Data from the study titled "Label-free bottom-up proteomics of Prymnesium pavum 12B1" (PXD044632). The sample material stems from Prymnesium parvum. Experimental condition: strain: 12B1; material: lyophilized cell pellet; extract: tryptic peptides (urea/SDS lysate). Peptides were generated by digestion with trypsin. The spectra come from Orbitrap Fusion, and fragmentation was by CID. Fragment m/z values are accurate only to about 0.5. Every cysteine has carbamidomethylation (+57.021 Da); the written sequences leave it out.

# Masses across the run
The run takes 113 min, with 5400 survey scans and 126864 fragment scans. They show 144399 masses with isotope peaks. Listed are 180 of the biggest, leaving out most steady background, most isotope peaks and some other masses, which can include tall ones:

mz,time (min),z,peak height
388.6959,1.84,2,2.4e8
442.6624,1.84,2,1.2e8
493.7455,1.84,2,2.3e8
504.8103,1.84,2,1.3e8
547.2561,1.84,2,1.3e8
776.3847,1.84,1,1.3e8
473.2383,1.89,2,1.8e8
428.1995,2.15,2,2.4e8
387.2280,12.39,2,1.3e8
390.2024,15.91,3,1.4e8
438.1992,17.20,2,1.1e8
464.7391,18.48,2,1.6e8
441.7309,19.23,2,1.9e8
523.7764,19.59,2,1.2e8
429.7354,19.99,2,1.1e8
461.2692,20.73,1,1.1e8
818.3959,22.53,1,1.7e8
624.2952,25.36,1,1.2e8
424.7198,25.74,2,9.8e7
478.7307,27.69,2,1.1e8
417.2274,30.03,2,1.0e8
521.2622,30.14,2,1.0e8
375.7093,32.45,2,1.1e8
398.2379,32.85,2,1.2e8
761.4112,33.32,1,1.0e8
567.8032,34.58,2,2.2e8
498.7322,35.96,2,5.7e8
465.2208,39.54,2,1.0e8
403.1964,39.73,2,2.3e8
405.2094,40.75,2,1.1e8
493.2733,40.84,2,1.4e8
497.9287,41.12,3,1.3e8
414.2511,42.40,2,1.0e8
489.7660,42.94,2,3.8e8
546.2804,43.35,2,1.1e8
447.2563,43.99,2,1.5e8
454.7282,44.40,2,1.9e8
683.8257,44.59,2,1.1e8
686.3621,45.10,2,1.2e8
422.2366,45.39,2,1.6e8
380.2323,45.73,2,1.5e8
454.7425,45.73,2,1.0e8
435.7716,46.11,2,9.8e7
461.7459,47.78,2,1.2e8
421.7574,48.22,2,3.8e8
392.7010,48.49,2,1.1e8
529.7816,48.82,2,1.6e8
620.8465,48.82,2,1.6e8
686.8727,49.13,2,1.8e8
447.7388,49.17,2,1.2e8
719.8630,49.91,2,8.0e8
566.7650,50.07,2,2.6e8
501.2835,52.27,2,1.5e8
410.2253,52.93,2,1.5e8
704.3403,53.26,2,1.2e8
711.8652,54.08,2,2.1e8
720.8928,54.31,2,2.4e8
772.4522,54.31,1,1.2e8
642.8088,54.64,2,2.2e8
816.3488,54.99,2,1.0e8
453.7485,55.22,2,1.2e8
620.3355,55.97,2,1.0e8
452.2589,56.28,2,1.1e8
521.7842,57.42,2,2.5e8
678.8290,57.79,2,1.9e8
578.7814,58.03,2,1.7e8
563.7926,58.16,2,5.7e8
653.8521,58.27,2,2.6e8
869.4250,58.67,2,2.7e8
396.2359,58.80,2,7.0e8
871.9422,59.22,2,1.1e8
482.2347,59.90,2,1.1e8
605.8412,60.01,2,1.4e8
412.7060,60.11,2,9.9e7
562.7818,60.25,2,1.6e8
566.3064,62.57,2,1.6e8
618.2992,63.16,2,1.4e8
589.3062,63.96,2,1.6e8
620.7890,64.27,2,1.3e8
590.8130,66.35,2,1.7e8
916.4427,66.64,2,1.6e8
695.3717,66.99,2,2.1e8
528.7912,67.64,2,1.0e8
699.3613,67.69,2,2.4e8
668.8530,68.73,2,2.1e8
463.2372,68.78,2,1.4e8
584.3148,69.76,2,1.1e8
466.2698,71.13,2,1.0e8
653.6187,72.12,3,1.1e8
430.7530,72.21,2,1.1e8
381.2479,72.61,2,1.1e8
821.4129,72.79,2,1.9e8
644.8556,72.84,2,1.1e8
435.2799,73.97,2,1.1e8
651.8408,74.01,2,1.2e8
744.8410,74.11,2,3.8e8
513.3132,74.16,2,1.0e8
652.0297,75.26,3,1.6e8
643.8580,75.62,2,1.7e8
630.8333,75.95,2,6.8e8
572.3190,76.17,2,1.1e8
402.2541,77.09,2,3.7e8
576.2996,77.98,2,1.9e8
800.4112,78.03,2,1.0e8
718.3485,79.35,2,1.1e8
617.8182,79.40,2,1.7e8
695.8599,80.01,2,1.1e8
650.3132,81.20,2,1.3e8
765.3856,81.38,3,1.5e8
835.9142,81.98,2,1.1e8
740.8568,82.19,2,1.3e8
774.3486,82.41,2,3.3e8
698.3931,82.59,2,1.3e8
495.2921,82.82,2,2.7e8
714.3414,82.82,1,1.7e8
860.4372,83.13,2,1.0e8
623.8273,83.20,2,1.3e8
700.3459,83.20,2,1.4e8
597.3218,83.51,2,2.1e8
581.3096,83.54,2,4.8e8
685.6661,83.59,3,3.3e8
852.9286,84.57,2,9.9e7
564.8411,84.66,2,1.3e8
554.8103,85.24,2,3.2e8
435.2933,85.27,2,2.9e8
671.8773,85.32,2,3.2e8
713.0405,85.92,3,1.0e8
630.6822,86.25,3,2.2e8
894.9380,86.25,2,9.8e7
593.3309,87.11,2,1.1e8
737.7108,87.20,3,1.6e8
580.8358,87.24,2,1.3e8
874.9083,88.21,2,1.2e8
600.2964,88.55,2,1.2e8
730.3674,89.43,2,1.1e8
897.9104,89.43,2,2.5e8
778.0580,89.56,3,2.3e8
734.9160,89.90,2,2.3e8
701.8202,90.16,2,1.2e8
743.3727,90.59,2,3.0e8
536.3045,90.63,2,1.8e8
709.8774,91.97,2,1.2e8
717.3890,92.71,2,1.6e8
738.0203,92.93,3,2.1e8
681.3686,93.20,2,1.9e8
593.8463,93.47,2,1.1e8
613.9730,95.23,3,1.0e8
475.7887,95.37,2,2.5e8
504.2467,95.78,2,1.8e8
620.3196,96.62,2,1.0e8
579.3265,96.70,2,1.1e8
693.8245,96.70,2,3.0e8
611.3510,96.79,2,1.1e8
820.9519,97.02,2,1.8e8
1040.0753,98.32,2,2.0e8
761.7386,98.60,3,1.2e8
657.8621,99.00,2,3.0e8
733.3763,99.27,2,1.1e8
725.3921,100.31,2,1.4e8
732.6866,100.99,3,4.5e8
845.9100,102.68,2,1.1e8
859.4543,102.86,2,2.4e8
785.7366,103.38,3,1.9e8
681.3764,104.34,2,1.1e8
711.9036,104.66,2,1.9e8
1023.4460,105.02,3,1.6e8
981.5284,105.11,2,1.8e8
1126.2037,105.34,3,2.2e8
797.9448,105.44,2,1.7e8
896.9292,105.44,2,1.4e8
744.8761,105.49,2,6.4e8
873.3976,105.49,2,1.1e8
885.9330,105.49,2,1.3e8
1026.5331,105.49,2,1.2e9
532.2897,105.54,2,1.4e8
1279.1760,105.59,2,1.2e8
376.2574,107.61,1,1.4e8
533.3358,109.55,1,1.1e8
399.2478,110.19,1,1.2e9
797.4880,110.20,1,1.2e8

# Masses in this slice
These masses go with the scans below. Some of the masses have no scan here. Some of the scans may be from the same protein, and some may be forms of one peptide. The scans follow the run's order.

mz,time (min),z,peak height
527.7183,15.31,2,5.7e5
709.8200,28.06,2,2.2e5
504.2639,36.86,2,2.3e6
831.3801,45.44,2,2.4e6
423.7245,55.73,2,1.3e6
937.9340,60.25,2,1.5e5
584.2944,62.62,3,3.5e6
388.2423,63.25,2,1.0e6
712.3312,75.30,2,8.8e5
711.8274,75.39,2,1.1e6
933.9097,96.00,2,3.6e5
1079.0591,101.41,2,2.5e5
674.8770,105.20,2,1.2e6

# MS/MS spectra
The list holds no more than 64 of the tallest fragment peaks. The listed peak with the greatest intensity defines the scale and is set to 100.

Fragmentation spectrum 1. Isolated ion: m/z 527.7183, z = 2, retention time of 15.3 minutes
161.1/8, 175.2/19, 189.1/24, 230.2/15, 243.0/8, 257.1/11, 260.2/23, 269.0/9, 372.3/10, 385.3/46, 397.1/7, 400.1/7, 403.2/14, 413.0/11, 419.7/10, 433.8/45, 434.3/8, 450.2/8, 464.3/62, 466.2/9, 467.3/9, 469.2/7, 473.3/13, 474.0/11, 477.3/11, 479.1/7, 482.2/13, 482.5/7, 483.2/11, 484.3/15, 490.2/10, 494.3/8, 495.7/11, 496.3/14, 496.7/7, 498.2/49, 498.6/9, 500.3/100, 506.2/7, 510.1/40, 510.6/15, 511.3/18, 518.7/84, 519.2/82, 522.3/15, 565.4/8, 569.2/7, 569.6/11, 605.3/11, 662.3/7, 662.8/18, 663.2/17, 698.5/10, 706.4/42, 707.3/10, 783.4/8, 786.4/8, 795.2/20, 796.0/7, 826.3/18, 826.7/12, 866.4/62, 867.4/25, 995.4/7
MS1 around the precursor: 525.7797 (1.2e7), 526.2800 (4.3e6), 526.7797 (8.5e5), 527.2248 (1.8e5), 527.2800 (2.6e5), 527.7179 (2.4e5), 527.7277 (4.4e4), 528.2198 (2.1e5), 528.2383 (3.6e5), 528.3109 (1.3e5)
Peak labels: y2 +LK at 260.2 | y4 +DD at 490.2 | y5 +D at 605.3 | y6 +T at 706.4 | y7 +C at 866.4 | y7^2+ at 433.8 | y8^2+ +S at 477.3 | b2 +TS at 189.1 | b4 +CT at 450.2 | b5 +D at 565.4 | b7 +DD at 795.2 | b6-H2O at 662.3 | a2 at 161.1 | precursor-H2O^2+ at 518.7 | y6 isotope at 707.3 | y7 isotope at 867.4
Peptide call: TSCTDDDLK (confidence 99%)

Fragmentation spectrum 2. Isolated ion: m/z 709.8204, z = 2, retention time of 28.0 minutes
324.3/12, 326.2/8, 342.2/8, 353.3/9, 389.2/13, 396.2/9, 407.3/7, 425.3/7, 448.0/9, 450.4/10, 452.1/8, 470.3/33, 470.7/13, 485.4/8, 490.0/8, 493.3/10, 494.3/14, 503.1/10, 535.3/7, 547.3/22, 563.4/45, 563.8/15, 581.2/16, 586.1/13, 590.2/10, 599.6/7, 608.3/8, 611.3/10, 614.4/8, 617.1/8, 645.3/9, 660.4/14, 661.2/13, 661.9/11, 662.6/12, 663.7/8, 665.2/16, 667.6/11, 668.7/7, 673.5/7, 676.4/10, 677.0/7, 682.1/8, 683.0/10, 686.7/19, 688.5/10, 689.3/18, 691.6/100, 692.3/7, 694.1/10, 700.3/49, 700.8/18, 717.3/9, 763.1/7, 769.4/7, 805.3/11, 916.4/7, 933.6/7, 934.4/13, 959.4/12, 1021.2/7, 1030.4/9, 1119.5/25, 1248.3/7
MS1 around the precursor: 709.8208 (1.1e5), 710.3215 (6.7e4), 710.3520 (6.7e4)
Peak labels: y3 +VDR at 389.2 | y5 +GT at 547.3 | y6 +E at 676.4 | y7 +E at 805.3 | y8 +E at 934.4 | y11 +GGA at 1119.5 | y13^2+ +AE at 660.4 | b6 at 485.4 | b7 +E at 614.4 | b11 at 1030.4 | y8-H2O at 916.4 | b5-H2O at 396.2 | precursor-H2O^2+ at 700.3
Peptide call: VAEGGAEEEGTVDR (confidence 99%)

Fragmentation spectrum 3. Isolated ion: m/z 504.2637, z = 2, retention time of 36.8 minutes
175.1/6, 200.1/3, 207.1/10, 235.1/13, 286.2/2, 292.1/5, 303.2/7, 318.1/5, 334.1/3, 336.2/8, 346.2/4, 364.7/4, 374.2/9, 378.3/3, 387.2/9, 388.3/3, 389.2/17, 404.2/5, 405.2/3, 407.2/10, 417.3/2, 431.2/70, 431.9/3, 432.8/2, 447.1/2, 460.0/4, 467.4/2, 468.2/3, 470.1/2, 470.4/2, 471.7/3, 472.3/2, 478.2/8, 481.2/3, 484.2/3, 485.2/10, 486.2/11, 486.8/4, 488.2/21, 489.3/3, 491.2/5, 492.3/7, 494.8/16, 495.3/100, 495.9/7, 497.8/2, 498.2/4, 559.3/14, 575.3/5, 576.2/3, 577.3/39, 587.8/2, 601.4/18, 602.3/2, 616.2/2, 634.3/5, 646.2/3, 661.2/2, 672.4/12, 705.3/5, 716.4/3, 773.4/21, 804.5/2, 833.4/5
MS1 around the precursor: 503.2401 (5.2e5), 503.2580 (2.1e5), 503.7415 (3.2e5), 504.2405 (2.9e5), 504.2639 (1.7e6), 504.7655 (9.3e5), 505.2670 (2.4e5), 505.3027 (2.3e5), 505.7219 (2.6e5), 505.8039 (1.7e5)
Peak labels: y1 +R at 175.1 | y2 +Q at 303.2 | y3 +A at 374.2 | y4 +G at 431.2 | y6 +VA at 601.4 | y7 +A at 672.4 | y8 +T at 773.4 | y8^2+ at 387.2 | b2 +SF at 235.1 | b3 +T at 336.2 | b4 +A at 407.2 | b6 +VA at 577.3 | b7 +G at 634.3 | b8 +A at 705.3 | b9 +Q at 833.4 | y2-NH3 at 286.2 | y5-NH3 at 485.2 | b3-H2O at 318.1 | b4-H2O at 389.2 | b5-H2O at 488.2 | b6-H2O at 559.3 | b7-H2O at 616.2 | a2 at 207.1 | a5 at 478.2 | precursor-H2O^2+ at 495.3 | b5-H2O isotope at 489.3 | y6 isotope at 602.3
Peptide call: SFTAVAGAQR (confidence 99%)

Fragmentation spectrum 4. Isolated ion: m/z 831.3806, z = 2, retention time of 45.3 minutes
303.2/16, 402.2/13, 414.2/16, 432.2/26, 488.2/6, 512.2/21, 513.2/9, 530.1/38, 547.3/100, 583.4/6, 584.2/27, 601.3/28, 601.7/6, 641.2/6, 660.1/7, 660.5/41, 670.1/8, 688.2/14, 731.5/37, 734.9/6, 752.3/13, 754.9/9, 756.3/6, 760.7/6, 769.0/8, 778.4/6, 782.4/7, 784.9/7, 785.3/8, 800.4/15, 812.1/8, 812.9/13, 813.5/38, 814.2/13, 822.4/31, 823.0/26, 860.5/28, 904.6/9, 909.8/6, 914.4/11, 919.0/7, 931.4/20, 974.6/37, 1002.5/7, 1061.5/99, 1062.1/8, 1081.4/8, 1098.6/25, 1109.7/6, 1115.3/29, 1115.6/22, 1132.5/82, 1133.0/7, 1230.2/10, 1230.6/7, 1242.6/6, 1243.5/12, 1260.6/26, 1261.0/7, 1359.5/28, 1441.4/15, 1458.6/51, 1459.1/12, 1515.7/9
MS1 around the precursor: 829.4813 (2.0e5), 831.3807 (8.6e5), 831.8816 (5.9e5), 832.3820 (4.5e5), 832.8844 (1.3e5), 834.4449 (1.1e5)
Peak labels: y3 +VGK at 303.2 | y4 +E at 432.2 | y5 +D at 547.3 | y6 +I at 660.5 | y7 +A at 731.5 | y8 +E at 860.5 | y9 +N at 974.6 | y10 +S at 1061.5 | y11 +A at 1132.5 | y12 +Q at 1260.6 | y14^2+ +NE at 752.3 | b4 at 402.2 | b5 +Q at 530.1 | b6 +A at 601.3 | b7 +S at 688.2 | b9 +NE at 931.4 | b10 +A at 1002.5 | b11 +I at 1115.6 | b12 +D at 1230.6 | b13 +E at 1359.5 | b14 +V at 1458.6 | b15 +G at 1515.7 | y4-H2O at 414.2 | y12-H2O at 1242.6 | y12-NH3 at 1243.5 | b5-H2O at 512.2 | b6-NH3 at 584.2 | b8-NH3 at 785.3 | b9-NH3 at 914.4 | b11-NH3 at 1098.6 | precursor-H2O^2+ at 822.4
Peptide call: ASNEQASNEAIDEVGK (confidence 99%)

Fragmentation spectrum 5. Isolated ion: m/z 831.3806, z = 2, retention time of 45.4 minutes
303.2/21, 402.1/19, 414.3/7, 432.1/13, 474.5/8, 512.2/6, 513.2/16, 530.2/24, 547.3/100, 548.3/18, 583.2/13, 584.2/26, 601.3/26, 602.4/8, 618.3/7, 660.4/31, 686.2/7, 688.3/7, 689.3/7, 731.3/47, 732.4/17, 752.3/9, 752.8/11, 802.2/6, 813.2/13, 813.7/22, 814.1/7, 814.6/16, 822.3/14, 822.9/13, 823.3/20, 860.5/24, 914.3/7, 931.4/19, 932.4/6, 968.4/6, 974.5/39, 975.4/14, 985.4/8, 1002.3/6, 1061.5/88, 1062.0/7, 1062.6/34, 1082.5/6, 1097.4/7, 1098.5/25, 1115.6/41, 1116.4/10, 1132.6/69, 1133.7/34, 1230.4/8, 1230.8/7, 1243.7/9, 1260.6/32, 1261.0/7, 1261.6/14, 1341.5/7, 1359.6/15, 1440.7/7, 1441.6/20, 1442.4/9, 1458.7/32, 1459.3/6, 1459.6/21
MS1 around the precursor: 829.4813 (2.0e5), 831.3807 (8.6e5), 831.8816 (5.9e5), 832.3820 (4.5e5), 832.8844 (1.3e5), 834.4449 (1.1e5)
Same precursor as scan 4 and at about the same time. The peaks in common include scan 4's y6, y7, y8, y9, y10, y11, y12 and y14^2+.
Peak labels: y3 +VGK at 303.2 | y4 +E at 432.1 | y5 +D at 547.3 | y6 +I at 660.4 | y7 +A at 731.3 | y8 +E at 860.5 | y9 +N at 974.5 | y10 +S at 1061.5 | y11 +A at 1132.6 | y12 +Q at 1260.6 | y14^2+ +NE at 752.3 | b4 at 402.1 | b5 +Q at 530.2 | b6 +A at 601.3 | b7 +S at 688.3 | b9 +NE at 931.4 | b11 +AI at 1115.6 | b12 +D at 1230.4 | b13 +E at 1359.6 | b14 +V at 1458.7 | y4-H2O at 414.3 | y12-NH3 at 1243.7 | b5-H2O at 512.2 | b5-NH3 at 513.2 | b6-H2O at 583.2 | b6-NH3 at 584.2 | b9-NH3 at 914.3 | b10-NH3 at 985.4 | b11-H2O at 1097.4 | b11-NH3 at 1098.5 | b13-H2O at 1341.5 | b14-H2O at 1440.7 | b14-NH3 at 1441.6 | precursor-H2O^2+ at 822.3 | y5 isotope at 548.3 | b6 isotope at 602.4 | y7 isotope at 732.4 | b9 isotope at 932.4 | y9 isotope at 975.4 | b11 isotope at 1116.4 | y11 isotope at 1133.7 | b14-NH3 isotope at 1442.4
Peptide call: ASNEQASNEAIDEVGK (confidence 99%)

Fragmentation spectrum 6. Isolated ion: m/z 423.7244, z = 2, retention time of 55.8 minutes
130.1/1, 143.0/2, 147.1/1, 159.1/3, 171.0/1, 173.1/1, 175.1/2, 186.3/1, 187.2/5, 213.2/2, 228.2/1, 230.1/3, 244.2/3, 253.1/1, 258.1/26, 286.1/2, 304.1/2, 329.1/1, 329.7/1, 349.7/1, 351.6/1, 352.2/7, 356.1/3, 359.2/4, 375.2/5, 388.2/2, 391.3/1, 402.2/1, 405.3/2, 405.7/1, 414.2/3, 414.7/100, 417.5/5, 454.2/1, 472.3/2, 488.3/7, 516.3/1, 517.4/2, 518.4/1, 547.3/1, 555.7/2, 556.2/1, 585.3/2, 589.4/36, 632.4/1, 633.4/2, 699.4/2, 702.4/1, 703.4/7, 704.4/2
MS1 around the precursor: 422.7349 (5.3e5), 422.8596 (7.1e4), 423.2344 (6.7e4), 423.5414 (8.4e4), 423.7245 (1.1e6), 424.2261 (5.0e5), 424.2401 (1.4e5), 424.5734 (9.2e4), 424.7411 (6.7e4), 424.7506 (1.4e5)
Peak labels: y3 +AER at 375.2 | y4 +L at 488.3 | y5 +T at 589.4 | b2 +AW at 258.1 | b3 +T at 359.2 | b4 +L at 472.3 | a2 at 230.1 | precursor-H2O^2+ at 414.7 | immonium W at 159.1
Peptide call: AWTLAER (confidence 99%)

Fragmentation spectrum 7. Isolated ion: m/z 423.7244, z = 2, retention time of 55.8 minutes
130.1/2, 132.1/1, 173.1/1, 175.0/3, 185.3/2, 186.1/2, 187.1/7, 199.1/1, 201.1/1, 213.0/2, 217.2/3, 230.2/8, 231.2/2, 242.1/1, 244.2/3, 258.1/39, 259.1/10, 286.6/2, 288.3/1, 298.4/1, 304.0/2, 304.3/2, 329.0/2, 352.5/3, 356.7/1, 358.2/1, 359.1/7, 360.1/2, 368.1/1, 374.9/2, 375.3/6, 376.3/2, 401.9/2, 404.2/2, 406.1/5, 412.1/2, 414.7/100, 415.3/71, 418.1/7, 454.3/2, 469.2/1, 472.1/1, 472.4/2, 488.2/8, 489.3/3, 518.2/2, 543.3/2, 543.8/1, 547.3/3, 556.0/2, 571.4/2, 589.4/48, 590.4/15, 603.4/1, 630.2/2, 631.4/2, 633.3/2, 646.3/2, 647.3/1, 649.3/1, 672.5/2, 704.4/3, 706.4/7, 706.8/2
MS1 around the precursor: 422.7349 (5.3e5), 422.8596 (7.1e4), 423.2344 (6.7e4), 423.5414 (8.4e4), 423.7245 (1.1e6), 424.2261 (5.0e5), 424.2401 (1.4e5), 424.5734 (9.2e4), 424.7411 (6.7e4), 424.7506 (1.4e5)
The same precursor as scan 6 and at about the same time. Recurring here: scan 6's b2, b3, y3, y4 and y5.
Peak labels: y1 +R at 175.0 | y3 +AE at 375.3 | y4 +L at 488.2 | y5 +T at 589.4 | b2 +AW at 258.1 | b3 +T at 359.1 | b5 +LA at 543.3 | a2 at 230.2 | precursor-H2O^2+ at 414.7 | b3 isotope at 360.1 | y3 isotope at 376.3 | y4 isotope at 489.3 | y5 isotope at 590.4
Peptide call: AWTLAER (confidence 95%)

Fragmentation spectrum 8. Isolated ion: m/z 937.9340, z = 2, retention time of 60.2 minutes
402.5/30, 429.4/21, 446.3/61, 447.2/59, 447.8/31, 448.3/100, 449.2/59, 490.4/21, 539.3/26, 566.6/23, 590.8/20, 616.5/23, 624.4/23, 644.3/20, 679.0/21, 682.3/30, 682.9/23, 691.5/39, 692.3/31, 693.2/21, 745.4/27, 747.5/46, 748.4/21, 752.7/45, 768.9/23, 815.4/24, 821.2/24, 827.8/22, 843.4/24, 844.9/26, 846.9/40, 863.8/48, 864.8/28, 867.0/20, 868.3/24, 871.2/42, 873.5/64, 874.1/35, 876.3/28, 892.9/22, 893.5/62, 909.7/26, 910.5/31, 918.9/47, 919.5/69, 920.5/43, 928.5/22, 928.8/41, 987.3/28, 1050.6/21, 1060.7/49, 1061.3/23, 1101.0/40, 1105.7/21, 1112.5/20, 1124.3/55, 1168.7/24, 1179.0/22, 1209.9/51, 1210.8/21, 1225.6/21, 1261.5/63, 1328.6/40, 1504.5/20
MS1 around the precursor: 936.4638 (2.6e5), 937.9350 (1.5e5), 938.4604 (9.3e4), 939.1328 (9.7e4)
Peak labels: y4 at 490.4 | y7 +EAG at 747.5 | y8 +E at 876.3 | y11 +GGA at 1061.3 | y13 +AE at 1261.5 | y16 +GSV at 1504.5 | y19^2+ +LAE at 909.7 | b11 at 928.5 | b15 at 1328.6 | b11-H2O at 910.5 | precursor-H2O^2+ at 928.8 | y7 isotope at 748.4
Peptide call: GLAEGSVAEGGAEEAGTVDR (confidence 99%)

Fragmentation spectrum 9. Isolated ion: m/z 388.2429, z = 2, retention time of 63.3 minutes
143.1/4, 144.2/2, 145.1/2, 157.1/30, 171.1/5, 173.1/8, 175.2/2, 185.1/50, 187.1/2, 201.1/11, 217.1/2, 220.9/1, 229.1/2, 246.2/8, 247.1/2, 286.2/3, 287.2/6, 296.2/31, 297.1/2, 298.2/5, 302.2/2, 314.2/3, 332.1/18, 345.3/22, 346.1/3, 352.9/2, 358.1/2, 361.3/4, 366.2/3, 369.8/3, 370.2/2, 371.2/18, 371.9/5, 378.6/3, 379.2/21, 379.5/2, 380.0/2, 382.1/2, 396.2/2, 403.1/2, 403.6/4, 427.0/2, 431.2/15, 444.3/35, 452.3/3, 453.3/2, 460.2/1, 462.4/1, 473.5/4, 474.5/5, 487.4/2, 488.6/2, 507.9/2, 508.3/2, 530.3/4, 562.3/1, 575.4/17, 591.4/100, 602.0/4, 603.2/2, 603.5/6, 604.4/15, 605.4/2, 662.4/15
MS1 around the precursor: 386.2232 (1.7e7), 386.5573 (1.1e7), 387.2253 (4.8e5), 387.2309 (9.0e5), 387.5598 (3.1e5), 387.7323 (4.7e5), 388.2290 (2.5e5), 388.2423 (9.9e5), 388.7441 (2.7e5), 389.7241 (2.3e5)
Peak labels: y2 +AR at 246.2 | y3 +V at 345.3 | y4 +V at 444.3 | y5 +F at 591.4 | y5^2+ at 296.2 | b2 +AL at 185.1 | b3 +F at 332.1 | b4 +V at 431.2 | b5 +V at 530.3 | b3-H2O at 314.2 | a2 or y1-H2O at 157.1 | precursor-H2O^2+ at 379.2
Peptide call: ALFVVAR (confidence 99%)

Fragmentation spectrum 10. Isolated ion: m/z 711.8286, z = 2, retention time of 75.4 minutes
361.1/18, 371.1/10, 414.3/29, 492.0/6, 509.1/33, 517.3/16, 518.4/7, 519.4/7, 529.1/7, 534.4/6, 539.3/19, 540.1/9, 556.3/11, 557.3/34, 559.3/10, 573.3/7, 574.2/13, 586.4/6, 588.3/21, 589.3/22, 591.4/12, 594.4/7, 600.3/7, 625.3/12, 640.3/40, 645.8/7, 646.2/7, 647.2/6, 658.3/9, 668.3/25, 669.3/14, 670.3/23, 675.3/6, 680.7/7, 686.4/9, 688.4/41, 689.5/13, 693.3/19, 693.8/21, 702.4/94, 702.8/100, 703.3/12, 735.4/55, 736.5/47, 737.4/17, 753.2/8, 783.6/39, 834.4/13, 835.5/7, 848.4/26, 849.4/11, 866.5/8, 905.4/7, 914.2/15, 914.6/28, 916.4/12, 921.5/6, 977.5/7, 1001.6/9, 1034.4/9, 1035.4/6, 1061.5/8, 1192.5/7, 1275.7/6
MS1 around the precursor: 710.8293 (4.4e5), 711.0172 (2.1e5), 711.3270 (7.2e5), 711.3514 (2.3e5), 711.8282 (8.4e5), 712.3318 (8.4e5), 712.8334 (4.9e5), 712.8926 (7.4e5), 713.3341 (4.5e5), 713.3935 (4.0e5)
Peak labels: y4 at 509.1 | y5 +M at 640.3 | y6 +L at 753.2 | y7 +L at 866.5 | b5 at 557.3 | b6 +L at 670.3 | b7 +L at 783.6 | b8 +M at 914.6 | b9 +S at 1001.6 | y4-NH3 at 492.0 | y7-H2O at 848.4 | y8-H2O at 977.5 | b5-H2O at 539.3 | precursor-H2O^2+ at 702.8 | y7-H2O isotope at 849.4
Peptide call: AKVEELLMSCEN (confidence 90%)

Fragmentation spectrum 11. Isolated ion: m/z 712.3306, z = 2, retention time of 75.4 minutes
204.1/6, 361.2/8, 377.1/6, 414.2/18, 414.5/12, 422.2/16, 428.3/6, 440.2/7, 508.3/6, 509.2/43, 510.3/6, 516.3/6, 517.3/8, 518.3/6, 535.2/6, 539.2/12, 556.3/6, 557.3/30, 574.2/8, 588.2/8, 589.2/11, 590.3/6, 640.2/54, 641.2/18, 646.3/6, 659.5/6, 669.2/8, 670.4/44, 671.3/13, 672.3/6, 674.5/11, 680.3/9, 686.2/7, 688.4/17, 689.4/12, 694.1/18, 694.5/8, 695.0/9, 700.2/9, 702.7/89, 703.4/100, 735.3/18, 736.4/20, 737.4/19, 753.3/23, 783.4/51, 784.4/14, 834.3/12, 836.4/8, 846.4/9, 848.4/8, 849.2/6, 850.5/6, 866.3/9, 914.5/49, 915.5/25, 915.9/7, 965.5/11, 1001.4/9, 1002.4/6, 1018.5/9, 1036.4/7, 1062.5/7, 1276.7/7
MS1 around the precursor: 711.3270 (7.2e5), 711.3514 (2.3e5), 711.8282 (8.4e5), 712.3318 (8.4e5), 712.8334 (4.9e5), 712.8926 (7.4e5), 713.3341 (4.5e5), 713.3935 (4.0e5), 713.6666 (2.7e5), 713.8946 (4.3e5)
Peak labels: y3 +CEN at 422.2 | y4 +S at 509.2 | y5 +M at 640.2 | y6 +L at 753.3 | y7 +L at 866.3 | b4 at 428.3 | b5 +E at 557.3 | b6 +L at 670.4 | b7 +L at 783.4 | b8 +M at 914.5 | b9 +S at 1001.4 | y6-H2O at 735.3 | y7-H2O at 848.4 | b5-H2O at 539.2 | precursor-H2O^2+ at 702.7 | y4 isotope at 510.3 | y5 isotope at 641.2 | b6 isotope at 671.3 | b7 isotope at 784.4 | b8 isotope at 915.5 | b9 isotope at 1002.4
Peptide call: AKVEELLMSCEN isolated at M+1 (confidence 99%)

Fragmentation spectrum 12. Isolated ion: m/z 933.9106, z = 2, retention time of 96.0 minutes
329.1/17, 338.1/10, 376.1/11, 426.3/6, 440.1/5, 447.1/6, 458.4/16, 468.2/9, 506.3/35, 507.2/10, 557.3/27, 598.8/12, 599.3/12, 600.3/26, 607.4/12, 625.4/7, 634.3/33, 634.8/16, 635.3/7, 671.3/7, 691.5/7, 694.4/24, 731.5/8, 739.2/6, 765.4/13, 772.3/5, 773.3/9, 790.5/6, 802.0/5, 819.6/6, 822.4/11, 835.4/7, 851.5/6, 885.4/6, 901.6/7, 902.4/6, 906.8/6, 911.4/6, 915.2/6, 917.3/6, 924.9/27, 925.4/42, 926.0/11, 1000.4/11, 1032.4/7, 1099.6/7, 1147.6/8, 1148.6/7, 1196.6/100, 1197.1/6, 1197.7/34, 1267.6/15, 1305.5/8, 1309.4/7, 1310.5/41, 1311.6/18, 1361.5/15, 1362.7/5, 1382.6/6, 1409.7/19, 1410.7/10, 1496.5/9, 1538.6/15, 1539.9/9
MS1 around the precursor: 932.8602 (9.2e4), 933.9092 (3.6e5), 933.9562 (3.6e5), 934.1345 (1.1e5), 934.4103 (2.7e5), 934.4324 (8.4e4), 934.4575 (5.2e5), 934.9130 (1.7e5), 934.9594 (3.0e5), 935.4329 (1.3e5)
Peak labels: y4 at 506.3 | y5 +T at 607.4 | y7 +YD at 885.4 | y8 +M[+15.9949] at 1032.4 | y9 +D at 1147.6 | y10 +Y at 1310.5 | y11 +V at 1409.7 | b5 at 458.4 | b6 +V at 557.3 | b8 +YD at 835.4 | b12 at 1361.5 | precursor-H2O^2+ at 924.9 | y4 isotope at 507.2 | y10 isotope at 1311.6 | b12 isotope at 1362.7 | y11 isotope at 1410.7
Peptide call: IDAASVYDM[+15.9949]YDTPFSR (confidence 99%)

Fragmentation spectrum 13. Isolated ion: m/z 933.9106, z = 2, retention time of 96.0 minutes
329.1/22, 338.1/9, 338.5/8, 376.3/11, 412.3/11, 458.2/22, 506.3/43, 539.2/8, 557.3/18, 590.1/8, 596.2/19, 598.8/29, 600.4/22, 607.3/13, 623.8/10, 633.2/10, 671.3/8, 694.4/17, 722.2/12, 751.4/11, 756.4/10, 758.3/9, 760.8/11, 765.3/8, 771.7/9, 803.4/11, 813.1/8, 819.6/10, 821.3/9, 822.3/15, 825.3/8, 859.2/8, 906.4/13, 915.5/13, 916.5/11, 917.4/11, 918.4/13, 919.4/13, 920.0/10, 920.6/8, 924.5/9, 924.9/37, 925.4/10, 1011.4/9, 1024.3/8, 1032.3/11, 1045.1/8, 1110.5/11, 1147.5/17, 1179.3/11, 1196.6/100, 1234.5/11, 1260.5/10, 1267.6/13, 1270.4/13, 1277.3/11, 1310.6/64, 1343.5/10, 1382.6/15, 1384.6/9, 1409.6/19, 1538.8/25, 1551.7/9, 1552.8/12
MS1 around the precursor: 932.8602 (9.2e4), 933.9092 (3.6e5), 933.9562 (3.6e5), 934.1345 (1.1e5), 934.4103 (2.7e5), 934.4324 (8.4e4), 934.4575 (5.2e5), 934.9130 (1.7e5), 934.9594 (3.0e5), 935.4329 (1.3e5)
The same precursor as scan 12 and at about the same time. Recurring here: that scan's b5, b6, y4, y5, y8, y9, y10 and y11.
Peak labels: y4 at 506.3 | y5 +T at 607.3 | y8 +M[+15.9949]YD at 1032.3 | y9 +D at 1147.5 | y10 +Y at 1310.6 | y11 +V at 1409.6 | b5 at 458.2 | b6 +V at 557.3 | b11 at 1260.5 | b6-H2O at 539.2 | b12-H2O at 1343.5 | precursor-H2O^2+ at 924.9
Peptide call: IDAASVYDM[+15.9949]YDTPFSR (confidence 99%)

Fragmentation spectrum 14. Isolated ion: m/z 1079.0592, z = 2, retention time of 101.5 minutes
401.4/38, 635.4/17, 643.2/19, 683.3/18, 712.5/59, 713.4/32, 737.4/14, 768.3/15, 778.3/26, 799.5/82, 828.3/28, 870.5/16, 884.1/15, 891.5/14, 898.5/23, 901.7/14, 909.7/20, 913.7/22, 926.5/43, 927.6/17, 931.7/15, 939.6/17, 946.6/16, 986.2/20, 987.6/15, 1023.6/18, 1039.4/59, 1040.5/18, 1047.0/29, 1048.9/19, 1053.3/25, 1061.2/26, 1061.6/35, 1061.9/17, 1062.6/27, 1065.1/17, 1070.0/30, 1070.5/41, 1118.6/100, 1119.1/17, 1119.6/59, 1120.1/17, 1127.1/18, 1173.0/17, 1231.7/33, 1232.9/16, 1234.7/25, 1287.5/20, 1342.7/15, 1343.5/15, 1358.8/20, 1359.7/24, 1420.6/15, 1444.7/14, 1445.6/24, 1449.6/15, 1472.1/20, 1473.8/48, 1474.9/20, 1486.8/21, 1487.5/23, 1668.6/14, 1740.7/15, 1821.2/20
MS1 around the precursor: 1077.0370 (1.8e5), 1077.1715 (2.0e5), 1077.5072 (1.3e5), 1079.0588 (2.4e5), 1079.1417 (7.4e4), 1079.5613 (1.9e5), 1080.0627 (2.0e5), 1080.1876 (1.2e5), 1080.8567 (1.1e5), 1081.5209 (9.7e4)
Peak labels: y3 +LLR at 401.4 | y6 +PTL at 712.5 | y7 +S at 799.5 | y8 +M[+15.9949] at 946.6 | y9 +D at 1061.6 | y10 +G at 1118.6 | y11 +L at 1231.7 | y12 +Q at 1359.7 | y13 +N at 1473.8 | y13^2+ at 737.4 | b8 at 926.5 | b9 +L at 1039.4 | b13 at 1445.6 | y12-NH3 at 1342.7 | a8 at 898.5 | precursor-H2O^2+ at 1070.5 | y6 isotope at 713.4 | b8 isotope at 927.6 | b9 isotope at 1040.5 | y11 isotope at 1232.9 | y13 isotope at 1474.9
Peptide call: IVDDQINQLGDM[+15.9949]SPTLLLR (confidence 99%)

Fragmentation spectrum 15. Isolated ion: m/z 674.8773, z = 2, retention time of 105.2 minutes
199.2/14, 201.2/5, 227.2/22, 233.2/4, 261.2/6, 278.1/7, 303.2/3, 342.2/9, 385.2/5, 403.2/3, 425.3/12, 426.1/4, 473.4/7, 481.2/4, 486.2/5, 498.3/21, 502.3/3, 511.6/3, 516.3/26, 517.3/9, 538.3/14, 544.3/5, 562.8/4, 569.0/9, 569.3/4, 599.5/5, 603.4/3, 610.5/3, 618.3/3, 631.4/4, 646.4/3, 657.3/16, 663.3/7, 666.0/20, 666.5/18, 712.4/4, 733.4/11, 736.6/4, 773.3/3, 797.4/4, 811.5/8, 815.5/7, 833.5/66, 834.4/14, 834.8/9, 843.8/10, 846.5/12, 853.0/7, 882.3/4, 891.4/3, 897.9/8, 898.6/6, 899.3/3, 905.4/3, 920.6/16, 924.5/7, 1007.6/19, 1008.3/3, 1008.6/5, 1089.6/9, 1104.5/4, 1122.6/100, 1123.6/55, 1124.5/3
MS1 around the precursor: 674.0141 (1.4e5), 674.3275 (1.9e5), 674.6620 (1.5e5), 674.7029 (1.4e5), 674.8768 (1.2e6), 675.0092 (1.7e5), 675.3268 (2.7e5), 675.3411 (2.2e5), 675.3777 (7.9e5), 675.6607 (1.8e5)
Peak labels: y2 +MK at 278.1 | y3 +F at 425.3 | y4 +L at 538.3 | y6 +VV at 736.6 | y7 +P at 833.5 | y8 +S at 920.6 | y9 +S at 1007.6 | y10 +D at 1122.6 | y11^2+ +I at 618.3 | b2 +LI at 227.2 | b3 +D at 342.2 | b5 +SS at 516.3 | b7 +PV at 712.4 | b8 +V at 811.5 | b9 +L at 924.5 | y2-NH3 at 261.2 | y10-H2O at 1104.5 | b5-H2O at 498.3 | a2 at 199.2 | precursor-H2O^2+ at 666.0 | b5 isotope at 517.3 | y7 isotope at 834.4 | y10 isotope at 1123.6
Peptide call: LIDSSPVVLFMK (confidence 99%)

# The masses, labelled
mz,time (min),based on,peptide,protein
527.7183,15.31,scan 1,TSCTDDDLK,Heterokaryon incompatibility domain-containing protein (A0AB34JPV5)
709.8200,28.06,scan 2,VAEGGAEEEGTVDR,WW domain-containing protein (A0AB34J1M9)
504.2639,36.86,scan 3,SFTAVAGAQR,Heterokaryon incompatibility domain-containing protein (A0AB34JPV5)
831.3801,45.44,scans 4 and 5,ASNEQASNEAIDEVGK,Heterokaryon incompatibility domain-containing protein (A0AB34JPV5)
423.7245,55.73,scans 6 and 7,AWTLAER,Heterokaryon incompatibility domain-containing protein (A0AB34JPV5)
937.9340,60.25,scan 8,GLAEGSVAEGGAEEAGTVDR,WW domain-containing protein (A0AB34J1M9)
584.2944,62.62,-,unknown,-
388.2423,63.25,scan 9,ALFVVAR,Heterokaryon incompatibility domain-containing protein (A0AB34JPV5)
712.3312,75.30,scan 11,AKVEELLMSCEN isolated at M+1,Phosphotyrosine protein phosphatase I domain-containing protein (A0AB34IQ34)
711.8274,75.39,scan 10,AKVEELLMSCEN,Phosphotyrosine protein phosphatase I domain-containing protein (A0AB34IQ34)
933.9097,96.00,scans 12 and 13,IDAASVYDM[+15.9949]YDTPFSR,Heterokaryon incompatibility domain-containing protein (A0AB34JPV5)
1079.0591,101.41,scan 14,IVDDQINQLGDM[+15.9949]SPTLLLR,Heterokaryon incompatibility domain-containing protein (A0AB34JPV5)
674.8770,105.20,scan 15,LIDSSPVVLFMK,Glutaredoxin domain-containing protein (A0AB34JLS2)

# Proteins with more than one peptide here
- Scans 1, 3, 4, 5, 6, 7, 9, 12, 13 and 14: 7 peptides of Heterokaryon incompatibility domain-containing protein (AB1Y20_018942, A0AB34JPV5). These scans cover residues 232-238, 311-326, 341-359, 383-398, 703-709, 762-771 and 862-870 of its 980 residues.
- Scans 2 and 8: 2 peptides of WW domain-containing protein (AB1Y20_006352, A0AB34J1M9). These scans cover residues 230-249 and 271-284 of its 569 residues.